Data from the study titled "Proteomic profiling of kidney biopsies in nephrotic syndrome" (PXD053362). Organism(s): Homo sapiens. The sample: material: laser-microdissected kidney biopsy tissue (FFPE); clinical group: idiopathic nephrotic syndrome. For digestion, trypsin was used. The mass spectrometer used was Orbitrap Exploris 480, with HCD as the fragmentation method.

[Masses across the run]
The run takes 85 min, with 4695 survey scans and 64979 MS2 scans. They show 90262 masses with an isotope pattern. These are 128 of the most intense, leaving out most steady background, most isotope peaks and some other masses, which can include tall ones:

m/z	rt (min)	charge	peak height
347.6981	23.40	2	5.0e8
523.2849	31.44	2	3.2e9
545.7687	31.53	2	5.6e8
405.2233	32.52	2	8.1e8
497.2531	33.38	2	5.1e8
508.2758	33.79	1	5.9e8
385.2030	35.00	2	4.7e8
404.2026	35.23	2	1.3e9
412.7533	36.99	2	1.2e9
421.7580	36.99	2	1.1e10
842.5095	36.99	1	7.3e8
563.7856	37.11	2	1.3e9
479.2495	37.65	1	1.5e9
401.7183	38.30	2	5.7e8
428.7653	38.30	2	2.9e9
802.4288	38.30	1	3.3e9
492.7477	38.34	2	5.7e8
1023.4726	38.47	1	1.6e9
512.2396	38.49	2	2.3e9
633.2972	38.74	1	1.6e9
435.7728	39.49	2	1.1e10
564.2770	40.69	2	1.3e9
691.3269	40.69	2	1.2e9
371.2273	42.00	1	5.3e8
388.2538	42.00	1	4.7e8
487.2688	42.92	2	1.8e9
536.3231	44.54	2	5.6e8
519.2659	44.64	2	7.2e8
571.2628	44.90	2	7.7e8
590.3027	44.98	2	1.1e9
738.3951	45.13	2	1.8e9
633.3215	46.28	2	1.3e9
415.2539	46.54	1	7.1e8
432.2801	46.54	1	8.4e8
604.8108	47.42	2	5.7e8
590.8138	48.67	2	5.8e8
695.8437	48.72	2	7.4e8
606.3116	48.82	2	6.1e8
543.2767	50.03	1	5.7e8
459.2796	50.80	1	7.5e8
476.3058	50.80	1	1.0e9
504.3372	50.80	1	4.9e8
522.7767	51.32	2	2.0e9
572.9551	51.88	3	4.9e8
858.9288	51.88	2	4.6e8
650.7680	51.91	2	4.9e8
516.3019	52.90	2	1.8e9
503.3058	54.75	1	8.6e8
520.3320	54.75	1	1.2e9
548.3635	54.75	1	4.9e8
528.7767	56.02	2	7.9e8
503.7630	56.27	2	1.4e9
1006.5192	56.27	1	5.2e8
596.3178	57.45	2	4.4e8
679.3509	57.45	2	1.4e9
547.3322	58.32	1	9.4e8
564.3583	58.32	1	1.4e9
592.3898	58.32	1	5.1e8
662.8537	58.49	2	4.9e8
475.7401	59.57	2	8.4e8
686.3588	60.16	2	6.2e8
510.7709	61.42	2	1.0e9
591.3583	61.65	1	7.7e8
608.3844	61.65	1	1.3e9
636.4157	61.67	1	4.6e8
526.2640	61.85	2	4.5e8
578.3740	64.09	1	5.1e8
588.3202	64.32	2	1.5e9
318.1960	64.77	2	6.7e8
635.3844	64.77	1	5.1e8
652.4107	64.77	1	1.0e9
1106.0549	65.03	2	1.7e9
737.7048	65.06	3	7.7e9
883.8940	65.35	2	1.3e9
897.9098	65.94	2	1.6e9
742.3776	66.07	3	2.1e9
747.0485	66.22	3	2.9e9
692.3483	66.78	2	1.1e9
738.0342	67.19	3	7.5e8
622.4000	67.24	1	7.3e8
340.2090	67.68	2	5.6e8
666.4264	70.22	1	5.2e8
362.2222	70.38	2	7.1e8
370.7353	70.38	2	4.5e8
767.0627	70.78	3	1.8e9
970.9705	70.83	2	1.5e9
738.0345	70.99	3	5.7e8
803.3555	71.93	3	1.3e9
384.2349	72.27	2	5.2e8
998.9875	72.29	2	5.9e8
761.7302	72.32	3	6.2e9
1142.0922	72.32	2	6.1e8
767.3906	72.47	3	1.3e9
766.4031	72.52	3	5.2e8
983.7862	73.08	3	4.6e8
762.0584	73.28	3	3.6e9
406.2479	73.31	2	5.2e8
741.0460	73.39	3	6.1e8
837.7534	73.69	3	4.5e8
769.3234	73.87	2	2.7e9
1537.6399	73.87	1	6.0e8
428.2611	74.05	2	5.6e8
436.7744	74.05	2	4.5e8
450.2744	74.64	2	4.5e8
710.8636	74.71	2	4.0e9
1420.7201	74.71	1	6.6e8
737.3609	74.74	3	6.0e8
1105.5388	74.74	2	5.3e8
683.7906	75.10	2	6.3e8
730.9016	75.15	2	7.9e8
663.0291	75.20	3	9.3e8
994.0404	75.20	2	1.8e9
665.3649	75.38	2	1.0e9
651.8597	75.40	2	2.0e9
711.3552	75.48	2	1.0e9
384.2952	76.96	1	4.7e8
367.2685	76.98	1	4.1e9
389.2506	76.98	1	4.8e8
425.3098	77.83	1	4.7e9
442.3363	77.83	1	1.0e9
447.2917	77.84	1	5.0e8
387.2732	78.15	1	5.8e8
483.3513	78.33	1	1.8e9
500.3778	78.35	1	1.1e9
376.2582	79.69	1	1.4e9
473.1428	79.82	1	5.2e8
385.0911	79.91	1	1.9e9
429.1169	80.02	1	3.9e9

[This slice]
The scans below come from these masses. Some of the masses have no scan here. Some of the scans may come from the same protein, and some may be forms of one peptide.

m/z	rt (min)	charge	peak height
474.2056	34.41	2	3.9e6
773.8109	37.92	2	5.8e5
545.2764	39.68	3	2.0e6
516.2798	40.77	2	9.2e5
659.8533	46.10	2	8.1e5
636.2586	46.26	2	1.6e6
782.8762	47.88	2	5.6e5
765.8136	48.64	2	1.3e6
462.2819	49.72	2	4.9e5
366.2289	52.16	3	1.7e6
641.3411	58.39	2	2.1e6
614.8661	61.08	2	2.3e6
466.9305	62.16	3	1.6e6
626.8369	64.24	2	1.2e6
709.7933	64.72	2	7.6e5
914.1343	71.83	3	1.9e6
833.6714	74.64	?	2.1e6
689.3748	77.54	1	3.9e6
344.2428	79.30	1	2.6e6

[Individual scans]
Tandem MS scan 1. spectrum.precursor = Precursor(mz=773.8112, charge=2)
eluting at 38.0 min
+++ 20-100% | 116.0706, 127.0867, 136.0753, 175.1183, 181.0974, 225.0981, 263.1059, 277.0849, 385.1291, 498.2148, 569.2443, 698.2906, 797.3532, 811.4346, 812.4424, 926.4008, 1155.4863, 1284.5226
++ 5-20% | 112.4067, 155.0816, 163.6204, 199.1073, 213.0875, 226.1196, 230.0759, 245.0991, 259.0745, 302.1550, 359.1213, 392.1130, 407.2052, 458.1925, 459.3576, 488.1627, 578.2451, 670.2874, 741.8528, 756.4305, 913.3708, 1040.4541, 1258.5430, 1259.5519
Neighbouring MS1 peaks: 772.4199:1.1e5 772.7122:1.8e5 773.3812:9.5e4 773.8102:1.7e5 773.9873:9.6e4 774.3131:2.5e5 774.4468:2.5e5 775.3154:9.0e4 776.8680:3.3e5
Best hit: SHC(cam)IAEVENDEM(ox)P
Confidence: 90%
Lower-ranked matches: SHC(cam)IAEVENDEMP(ox) (prob. 10%)
Peak labels under the best match:
116.0706,y1
199.1073,y2-CH4SO
225.0981,b2
230.0759,ND internal
259.0745,EM(ox)-H2O internal
263.1059,y2
277.0849,EM(ox) internal
359.1213,END internal
385.1291,b3
392.1130,DEM(ox) internal
488.1627,ENDE internal
498.2148,b4
569.2443,b5
578.2451,b10²⁺
698.2906,b6
797.3532,b7
926.4008,b8
1040.4541,b9
1155.4863,b10
1284.5226,b11

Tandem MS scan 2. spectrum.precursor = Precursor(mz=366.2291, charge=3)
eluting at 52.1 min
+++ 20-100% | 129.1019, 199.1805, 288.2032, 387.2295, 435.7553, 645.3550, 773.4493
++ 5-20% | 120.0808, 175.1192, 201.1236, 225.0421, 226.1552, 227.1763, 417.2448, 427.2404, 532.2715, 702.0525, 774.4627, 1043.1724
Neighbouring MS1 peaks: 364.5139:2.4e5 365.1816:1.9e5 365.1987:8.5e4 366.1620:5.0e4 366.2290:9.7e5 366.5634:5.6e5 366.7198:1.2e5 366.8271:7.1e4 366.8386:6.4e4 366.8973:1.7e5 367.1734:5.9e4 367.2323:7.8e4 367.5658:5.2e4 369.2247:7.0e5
Best hit: LLPKLDELR
Confidence: 99%
Peak labels:
175.1192,y1
199.1805,a2
226.1552,PK internal
227.1763,b2
288.2032,y2
387.2295,y6²⁺
417.2448,y3
427.2404,y7-NH3²⁺
435.7553,y7²⁺
532.2715,y4
645.3550,y5
773.4493,y6

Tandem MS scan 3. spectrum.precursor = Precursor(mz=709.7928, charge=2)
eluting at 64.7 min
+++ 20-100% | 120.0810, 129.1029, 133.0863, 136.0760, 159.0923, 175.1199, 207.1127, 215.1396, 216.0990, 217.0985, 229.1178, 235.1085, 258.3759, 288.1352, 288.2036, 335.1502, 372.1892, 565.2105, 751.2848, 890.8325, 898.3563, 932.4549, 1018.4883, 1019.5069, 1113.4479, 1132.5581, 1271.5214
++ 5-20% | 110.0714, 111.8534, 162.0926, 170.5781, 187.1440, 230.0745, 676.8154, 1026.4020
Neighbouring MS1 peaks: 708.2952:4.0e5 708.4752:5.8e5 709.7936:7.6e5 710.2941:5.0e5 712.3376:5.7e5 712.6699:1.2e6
Best hit: FSASQFWDDC(cam)R
Confidence: 99%
Peak labels:
120.0810,imm(F)
159.0923,imm(W)
175.1199,y1
207.1127,a2
216.0990,SQ internal
217.0985,b2-H2O
235.1085,b2
288.1352,b3-H2O
335.1502,y2
565.2105,y4
751.2848,y5
898.3563,y6
1026.4020,y7
1113.4479,y8
1271.5214,y10

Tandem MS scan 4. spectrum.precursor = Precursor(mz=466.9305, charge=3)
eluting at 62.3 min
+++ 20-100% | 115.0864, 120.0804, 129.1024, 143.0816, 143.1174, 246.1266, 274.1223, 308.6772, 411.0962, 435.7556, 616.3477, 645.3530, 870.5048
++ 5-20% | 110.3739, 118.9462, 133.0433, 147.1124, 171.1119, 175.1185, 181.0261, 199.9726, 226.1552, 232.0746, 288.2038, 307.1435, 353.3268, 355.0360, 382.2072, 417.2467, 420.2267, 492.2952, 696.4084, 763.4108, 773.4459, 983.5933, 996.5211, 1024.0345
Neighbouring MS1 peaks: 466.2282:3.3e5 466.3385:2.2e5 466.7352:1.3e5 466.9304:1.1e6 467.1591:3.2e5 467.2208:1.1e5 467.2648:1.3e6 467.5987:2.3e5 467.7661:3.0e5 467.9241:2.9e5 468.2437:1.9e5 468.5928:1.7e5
Against scan 2, this peptide measures about 302.10 Da heavier. Shared peaks include scan 2's y1, y2, y3, y5, y6 and y7²⁺.
Best hit: AAC(cam)LLPKLDELR
Confidence: 99%
Peak labels:
115.0864,a2
133.0433,imm(C(cam))
143.0816,b2
175.1185,y1
288.2038,y2
417.2467,y3
435.7556,y7²⁺
492.2952,y8²⁺
645.3530,y5
773.4459,y6
870.5048,y7
983.5933,y8

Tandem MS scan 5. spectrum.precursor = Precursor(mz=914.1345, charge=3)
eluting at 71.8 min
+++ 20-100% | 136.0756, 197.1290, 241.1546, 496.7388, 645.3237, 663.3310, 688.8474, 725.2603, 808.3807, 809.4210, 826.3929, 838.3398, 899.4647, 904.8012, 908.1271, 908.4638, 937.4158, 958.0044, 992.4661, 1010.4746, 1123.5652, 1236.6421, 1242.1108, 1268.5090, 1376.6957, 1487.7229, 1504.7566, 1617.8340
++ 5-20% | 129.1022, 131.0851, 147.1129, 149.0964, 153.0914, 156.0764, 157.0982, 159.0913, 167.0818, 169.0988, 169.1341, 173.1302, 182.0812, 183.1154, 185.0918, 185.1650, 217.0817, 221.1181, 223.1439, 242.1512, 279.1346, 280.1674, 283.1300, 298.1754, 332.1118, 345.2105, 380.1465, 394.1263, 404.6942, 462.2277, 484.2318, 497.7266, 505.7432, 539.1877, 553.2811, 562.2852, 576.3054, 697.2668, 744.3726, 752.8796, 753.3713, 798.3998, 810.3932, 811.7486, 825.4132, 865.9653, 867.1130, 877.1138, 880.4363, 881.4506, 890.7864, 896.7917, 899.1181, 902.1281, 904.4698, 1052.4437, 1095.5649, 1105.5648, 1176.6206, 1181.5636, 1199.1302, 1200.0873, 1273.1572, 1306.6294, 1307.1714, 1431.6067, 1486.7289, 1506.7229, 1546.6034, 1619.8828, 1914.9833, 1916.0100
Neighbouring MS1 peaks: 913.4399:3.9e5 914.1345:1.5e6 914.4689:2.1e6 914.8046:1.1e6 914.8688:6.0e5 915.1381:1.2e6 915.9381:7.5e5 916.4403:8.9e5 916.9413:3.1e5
Best hit: unidentified

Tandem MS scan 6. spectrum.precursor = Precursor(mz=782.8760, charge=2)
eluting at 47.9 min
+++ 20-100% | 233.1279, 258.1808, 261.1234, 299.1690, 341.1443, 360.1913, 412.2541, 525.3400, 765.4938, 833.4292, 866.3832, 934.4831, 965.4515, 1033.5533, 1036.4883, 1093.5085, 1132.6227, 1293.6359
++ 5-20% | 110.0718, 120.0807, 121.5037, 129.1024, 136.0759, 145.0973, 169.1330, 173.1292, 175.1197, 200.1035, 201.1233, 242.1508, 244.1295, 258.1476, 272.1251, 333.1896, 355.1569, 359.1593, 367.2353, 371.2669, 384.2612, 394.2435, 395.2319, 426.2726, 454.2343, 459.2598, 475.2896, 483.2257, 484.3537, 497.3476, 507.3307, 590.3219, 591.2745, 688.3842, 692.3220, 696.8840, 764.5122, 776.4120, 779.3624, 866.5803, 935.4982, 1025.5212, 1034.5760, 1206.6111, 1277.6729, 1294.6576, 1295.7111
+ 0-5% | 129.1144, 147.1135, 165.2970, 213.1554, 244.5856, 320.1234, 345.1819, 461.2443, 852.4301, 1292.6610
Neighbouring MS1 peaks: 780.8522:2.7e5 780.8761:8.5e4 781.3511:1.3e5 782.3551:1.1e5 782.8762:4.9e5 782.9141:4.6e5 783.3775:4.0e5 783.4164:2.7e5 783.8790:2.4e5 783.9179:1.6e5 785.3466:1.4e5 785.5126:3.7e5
Best hit: DGVSLGAVSSTEEASR
Confidence: 99%
Peak labels:
129.1144,imm(R)
175.1197,y1
242.1508,LGA internal
244.1295,a3
258.1476,SLG internal
272.1251,b3
333.1896,y3
341.1443,b4-H2O
359.1593,b4
454.2343,b5-H2O
483.2257,y9²⁺
591.2745,y5
692.3220,y6
779.3624,y7
866.3832,y8
965.4515,y9
1036.4883,y10
1093.5085,y11
1206.6111,y12
1293.6359,y13

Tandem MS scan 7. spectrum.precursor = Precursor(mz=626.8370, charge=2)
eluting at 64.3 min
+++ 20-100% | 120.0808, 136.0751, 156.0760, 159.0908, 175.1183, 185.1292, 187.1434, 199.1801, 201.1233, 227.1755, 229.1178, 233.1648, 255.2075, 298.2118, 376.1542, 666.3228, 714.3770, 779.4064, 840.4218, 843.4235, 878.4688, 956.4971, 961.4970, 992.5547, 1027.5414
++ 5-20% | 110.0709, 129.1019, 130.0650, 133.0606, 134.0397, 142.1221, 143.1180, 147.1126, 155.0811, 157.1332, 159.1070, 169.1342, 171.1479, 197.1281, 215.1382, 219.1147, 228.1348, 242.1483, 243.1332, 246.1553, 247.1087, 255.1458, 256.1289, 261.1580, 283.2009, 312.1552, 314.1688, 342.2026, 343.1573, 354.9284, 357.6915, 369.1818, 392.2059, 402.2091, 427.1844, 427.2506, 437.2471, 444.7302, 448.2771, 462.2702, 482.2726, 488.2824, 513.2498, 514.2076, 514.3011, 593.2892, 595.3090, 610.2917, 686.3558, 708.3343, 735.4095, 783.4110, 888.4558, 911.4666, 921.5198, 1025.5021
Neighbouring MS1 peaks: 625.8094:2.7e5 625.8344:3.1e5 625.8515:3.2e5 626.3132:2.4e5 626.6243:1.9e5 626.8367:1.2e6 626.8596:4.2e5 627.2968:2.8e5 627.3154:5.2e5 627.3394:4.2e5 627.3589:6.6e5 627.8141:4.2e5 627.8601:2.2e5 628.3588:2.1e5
Best hit: VEIAGPGFINVH
Confidence: 99%
Peak labels:
110.0709,imm(H)
120.0808,imm(F)
156.0760,y1
201.1233,a2
229.1178,b2
242.1483,IAG internal
255.1458,y2
314.1688,EIA internal
342.2026,b3
369.1818,y3
392.2059,y7²⁺
482.2726,y4
686.3558,y6
783.4110,y7
840.4218,y8
911.4666,y9

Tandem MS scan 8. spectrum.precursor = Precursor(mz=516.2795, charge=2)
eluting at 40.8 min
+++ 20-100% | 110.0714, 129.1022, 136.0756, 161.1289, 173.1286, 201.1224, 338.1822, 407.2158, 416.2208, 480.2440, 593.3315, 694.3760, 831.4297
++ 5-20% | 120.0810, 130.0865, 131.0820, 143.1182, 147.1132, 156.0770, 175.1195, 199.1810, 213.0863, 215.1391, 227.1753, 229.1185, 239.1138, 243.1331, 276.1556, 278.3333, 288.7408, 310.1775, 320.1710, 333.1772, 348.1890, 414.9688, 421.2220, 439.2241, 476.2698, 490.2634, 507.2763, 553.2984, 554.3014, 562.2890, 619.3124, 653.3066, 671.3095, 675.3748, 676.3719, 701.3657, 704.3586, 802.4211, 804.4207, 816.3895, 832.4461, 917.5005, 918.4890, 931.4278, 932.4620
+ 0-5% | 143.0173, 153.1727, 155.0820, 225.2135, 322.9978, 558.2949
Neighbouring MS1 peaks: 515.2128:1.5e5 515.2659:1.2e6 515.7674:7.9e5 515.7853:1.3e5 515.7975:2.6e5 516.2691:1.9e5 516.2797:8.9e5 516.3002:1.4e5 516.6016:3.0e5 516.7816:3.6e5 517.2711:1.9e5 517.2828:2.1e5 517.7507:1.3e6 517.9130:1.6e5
Best hit: unassigned

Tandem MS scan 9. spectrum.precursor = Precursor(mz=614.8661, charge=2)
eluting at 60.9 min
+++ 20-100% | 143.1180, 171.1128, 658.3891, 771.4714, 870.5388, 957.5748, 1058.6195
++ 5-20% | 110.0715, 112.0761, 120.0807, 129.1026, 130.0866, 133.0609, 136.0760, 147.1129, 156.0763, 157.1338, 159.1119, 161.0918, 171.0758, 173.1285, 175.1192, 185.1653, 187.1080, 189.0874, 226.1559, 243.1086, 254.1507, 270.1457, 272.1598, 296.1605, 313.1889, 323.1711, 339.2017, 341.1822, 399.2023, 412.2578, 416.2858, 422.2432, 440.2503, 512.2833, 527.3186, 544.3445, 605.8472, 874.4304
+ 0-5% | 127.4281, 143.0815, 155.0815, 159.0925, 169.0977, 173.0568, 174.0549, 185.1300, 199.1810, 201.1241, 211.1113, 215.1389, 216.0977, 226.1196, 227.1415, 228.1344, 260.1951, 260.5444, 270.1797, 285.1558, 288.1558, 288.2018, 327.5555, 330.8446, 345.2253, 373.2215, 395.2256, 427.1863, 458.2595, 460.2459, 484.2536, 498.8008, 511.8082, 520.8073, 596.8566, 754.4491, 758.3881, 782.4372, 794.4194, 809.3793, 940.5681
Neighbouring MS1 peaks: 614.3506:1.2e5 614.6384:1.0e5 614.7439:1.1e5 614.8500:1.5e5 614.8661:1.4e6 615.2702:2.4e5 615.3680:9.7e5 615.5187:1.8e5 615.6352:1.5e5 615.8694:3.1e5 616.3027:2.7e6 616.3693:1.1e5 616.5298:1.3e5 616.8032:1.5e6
Best hit: GLTSVINQK(fo)LK
Confidence: 90%
Peak labels:
129.1026,y1-H2O
130.0866,y1-NH3
143.1180,a2
147.1129,y1
159.1119,SV-CO internal
161.0918,TS-CO internal
169.0977,SV-H2O internal
171.0758,TS-H2O internal
171.1128,b2
187.1080,SV internal
189.0874,TS internal
215.1389,LT internal
228.1344,IN internal
243.1086,NQ internal
254.1507,b3-H2O
260.1951,y2
270.1457,TSV-H2O internal
270.1797,K(fo)L internal
272.1598,b3
285.1558,QK(fo) internal
288.1558,TSV internal
341.1822,b4-H2O
416.2858,y3
440.2503,b5-H2O
458.2595,b5
512.2833,INQK(fo) internal
520.8073,y9-H2O²⁺
527.3186,y4-NH3
544.3445,y4
658.3891,y5
754.4491,y6-NH3
771.4714,y6
870.5388,y7
957.5748,y8
1058.6195,y9

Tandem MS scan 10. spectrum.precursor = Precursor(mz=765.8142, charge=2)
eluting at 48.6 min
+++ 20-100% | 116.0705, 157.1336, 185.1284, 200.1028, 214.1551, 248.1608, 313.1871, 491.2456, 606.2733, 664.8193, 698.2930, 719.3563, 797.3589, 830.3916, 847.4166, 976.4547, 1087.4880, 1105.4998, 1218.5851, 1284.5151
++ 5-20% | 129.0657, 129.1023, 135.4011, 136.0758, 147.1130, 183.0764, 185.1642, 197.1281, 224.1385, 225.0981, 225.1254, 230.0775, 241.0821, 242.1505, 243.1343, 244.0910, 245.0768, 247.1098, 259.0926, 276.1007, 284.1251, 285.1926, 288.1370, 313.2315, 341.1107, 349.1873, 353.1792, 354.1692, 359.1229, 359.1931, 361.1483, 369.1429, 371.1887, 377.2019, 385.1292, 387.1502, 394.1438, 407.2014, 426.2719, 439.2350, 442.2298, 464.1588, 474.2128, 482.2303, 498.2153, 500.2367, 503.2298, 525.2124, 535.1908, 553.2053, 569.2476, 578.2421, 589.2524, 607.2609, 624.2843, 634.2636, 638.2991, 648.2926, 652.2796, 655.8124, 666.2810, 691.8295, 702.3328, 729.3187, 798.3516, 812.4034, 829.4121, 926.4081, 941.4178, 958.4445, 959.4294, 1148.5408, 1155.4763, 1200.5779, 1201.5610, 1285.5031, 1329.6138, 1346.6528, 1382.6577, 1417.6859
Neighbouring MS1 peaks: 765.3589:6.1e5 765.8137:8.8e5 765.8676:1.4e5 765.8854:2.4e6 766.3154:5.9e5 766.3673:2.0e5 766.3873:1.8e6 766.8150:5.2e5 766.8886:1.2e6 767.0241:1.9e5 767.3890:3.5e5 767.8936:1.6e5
Compared with scan 1, this peptide measures about 15.99 Da lighter. Recurring here: scan 1's b5, b6, b7, b8, b10, b10²⁺, b11 and y1. Shifted by that mass: scan 1's y2 to 247.1098.
Best hit: SHC(cam)IAEVENDEMP
Confidence: 90%
Peak labels:
116.0705,y1
225.0981,b2
247.1098,y2
385.1292,b3
498.2153,b4
569.2476,b5
578.2421,b10²⁺
698.2930,b6
797.3589,b7
926.4081,b8
1155.4763,b10
1284.5151,b11

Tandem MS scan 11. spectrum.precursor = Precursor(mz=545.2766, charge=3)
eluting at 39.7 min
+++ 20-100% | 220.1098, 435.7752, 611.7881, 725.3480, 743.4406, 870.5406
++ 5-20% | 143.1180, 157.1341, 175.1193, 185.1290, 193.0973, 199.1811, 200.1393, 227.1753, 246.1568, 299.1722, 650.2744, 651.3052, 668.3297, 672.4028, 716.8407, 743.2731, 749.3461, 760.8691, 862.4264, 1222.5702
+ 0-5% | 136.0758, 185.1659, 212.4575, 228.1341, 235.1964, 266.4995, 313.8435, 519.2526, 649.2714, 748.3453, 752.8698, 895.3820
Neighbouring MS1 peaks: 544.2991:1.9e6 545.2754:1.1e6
Best hit: LANIDEEM(diox)LQKAAR
Confidence: 40%
Peak labels:
157.1341,a2
175.1193,y1
185.1290,b2
246.1568,y2
299.1722,b3
611.7881,y10²⁺
668.3297,y11²⁺
716.8407,y12-NH3²⁺
725.3480,y12²⁺
760.8691,y13²⁺
1222.5702,y10

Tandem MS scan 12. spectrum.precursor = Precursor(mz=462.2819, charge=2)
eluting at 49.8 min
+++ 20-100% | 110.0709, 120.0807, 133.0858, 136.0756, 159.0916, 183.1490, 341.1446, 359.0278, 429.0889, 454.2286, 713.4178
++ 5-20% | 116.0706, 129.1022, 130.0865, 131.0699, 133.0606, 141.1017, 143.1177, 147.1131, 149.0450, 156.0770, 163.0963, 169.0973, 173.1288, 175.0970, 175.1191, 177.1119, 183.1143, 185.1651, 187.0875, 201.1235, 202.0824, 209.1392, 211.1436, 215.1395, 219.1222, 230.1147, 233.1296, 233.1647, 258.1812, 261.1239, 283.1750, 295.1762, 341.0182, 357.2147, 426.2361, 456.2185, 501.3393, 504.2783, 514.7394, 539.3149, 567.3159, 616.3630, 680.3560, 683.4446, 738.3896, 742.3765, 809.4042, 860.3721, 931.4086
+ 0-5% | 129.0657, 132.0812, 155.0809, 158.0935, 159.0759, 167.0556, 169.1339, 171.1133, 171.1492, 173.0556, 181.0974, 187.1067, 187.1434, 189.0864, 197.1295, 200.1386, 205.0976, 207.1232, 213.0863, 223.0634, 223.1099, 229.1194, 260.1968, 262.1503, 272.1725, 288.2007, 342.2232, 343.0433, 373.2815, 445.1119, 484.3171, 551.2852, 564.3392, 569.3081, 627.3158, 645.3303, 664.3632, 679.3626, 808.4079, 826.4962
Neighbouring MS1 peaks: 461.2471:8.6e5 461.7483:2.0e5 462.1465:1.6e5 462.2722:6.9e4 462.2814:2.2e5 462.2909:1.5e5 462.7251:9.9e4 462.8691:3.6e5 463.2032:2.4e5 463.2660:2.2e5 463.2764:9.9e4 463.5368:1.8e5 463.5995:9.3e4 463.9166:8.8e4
Best hit: PIPDQLLK
Confidence: 99%
Peak labels:
129.1022,y1-H2O
130.0865,y1-NH3
147.1131,y1
183.1490,a2
211.1436,b2
260.1968,y2
341.1446,PDQ internal
357.2147,y6²⁺
373.2815,y3
454.2286,IPDQ internal
484.3171,y4-NH3
501.3393,y4
551.2852,b5
567.3159,PDQLL internal
616.3630,y5
664.3632,b6
713.4178,y6
826.4962,y7

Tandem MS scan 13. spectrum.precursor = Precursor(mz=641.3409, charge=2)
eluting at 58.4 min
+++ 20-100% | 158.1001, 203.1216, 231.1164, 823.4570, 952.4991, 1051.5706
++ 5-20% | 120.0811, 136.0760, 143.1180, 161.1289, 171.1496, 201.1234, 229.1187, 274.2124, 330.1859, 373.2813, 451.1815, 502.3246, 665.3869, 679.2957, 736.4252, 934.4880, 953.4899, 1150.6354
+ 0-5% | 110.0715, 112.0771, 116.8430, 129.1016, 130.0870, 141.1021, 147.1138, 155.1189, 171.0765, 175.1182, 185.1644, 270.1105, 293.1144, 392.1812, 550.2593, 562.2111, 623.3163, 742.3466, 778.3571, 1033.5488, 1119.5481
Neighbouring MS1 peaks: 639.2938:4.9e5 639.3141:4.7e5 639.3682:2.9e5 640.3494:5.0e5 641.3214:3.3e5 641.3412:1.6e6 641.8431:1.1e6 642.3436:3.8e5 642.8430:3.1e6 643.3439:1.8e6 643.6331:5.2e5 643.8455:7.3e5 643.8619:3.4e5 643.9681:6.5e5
Best hit: no peptide assigned

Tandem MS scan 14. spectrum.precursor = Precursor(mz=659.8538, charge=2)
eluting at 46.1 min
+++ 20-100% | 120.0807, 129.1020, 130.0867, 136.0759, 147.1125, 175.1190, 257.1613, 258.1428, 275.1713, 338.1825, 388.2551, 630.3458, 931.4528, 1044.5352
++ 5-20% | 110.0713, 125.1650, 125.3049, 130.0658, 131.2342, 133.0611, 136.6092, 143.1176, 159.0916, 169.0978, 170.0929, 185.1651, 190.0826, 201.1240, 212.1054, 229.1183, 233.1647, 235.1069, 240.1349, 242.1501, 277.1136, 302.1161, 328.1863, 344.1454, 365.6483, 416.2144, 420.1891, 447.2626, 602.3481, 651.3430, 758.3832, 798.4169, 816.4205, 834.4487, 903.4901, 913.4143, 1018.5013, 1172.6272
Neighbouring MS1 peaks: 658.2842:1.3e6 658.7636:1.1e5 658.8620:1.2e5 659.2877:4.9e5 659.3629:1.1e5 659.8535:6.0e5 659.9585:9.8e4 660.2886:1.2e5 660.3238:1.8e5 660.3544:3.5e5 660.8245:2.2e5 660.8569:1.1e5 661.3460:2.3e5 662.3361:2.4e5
Best hit: K(me)SADTLWDIQK
Confidence: 70%
Lower-ranked matches: KSAD(me)TLWDIQK (prob. 20%)
Peak labels under the best match:
129.1020,y1-H2O
130.0867,y1-NH3
147.1125,y1
159.0916,imm(W)
201.1240,DI-CO internal
229.1183,DI internal
242.1501,IQ internal
257.1613,y2-H2O
258.1428,y2-NH3
275.1713,y2
388.2551,y3
416.2144,b4
602.3481,a6
630.3458,b6
651.3430,parent-NH3²⁺
798.4169,b7-H2O
816.4205,b7
903.4901,y7
931.4528,b8
1044.5352,b9

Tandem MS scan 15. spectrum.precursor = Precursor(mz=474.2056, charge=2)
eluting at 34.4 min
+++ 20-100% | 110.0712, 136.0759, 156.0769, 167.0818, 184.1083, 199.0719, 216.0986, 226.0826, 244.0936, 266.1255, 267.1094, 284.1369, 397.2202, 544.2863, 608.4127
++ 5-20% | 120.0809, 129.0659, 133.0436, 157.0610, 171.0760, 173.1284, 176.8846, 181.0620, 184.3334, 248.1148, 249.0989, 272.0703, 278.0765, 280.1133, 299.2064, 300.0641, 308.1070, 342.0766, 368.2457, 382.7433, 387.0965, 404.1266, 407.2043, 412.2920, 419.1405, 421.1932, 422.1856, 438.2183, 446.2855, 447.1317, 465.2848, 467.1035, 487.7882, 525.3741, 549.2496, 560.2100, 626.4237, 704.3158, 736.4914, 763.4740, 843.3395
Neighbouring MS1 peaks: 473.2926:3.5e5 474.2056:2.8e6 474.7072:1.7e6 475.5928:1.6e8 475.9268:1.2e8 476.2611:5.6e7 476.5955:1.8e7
Best hit: NEC(cam)FLQH
Confidence: 98%
Peak labels:
110.0712,imm(H)
120.0809,imm(F)
133.0436,imm(C(cam))
156.0769,y1
216.0986,a2
226.0826,b2-H2O
244.0936,b2
266.1255,y2-H2O
267.1094,y2-NH3
280.1133,C(cam)F-CO internal
284.1369,y2
308.1070,C(cam)F internal
387.0965,b3-NH3
397.2202,y3
404.1266,b3
421.1932,C(cam)FL internal
544.2863,y4
549.2496,C(cam)FLQ internal
704.3158,y5

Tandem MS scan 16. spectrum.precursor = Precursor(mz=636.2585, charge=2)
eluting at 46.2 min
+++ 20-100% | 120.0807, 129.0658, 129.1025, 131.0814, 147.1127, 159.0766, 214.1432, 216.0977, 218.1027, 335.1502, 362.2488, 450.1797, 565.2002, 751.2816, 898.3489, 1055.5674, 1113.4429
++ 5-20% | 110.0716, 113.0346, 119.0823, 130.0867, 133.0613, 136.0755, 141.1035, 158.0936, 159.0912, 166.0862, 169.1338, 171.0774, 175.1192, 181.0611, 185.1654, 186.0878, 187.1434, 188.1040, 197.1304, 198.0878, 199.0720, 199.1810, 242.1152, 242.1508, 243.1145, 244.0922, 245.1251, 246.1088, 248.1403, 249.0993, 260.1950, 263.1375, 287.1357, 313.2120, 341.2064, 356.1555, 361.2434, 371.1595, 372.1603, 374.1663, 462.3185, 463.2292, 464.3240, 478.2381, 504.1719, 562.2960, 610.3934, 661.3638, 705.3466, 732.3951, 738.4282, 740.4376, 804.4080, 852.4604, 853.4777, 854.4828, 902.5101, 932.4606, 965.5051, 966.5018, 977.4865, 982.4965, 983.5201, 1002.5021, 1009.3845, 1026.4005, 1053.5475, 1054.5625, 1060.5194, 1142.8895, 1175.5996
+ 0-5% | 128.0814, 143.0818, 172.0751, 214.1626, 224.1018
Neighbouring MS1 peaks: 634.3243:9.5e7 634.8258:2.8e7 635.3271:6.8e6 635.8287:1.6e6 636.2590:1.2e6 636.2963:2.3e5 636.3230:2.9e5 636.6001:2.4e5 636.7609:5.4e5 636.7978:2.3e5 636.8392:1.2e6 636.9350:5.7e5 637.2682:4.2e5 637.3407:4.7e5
Against scan 3, the neutral mass is about 147.07 Da lighter. Recurring here: scan 3's y1, y2, y4, y5, y6, y7 and y8.
Best hit: SASQFWDDC(cam)R
Confidence: 99%
Peak labels:
120.0807,imm(F)
131.0814,a2
158.0936,y1-NH3
159.0766,b2
159.0912,imm(W)
175.1192,y1
246.1088,b3
287.1357,ASQ internal
335.1502,y2
356.1555,b4-H2O
374.1663,b4
450.1797,y3
565.2002,y4
751.2816,y5
898.3489,y6
1009.3845,y7-NH3
1026.4005,y7
1113.4429,y8

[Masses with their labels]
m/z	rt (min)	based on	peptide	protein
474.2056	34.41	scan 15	NEC(cam)FLQH	ALB
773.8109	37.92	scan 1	SHC(cam)IAEVENDEM(ox)P (site uncertain)	ALB
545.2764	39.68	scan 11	LANIDEEM(diox)LQKAAR (only a guess)	RARS1, if the peptide is right
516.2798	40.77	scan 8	no label	-
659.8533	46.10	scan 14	K(me)SADTLWDIQK (site uncertain)	LDHB
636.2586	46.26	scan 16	SASQFWDDC(cam)R	SLC27A2
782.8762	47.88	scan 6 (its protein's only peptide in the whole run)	DGVSLGAVSSTEEASR	SMIM1 (rests on one peptide)
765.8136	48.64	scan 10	SHC(cam)IAEVENDEMP	ALB
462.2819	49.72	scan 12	PIPDQLLK	HAAO
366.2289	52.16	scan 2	LLPKLDELR	ALB
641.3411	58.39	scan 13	no label	-
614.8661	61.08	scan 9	GLTSVINQK(fo)LK	LDHB
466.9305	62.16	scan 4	AAC(cam)LLPKLDELR	ALB
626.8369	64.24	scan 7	VEIAGPGFINVH	RARS1
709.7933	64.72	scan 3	FSASQFWDDC(cam)R	SLC27A2
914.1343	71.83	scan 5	no label	-
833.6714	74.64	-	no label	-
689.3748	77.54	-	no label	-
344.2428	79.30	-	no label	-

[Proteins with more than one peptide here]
- Scans 1, 2, 4, 10 and 15: 4 peptides of Albumin (ALB, P02768). These scans cover residues 123-129, 199-210 and 311-323 of its 609 residues.
- Scans 3 and 16: 2 peptides of Long-chain fatty acid transport protein 2 (SLC27A2, O14975). These scans cover residues 292-302 of its 620 residues.
- Scans 9 and 14: 2 peptides of L-lactate dehydrogenase B chain (LDHB, P07195). These scans cover residues 300-310 and 319-329 of its 334 residues.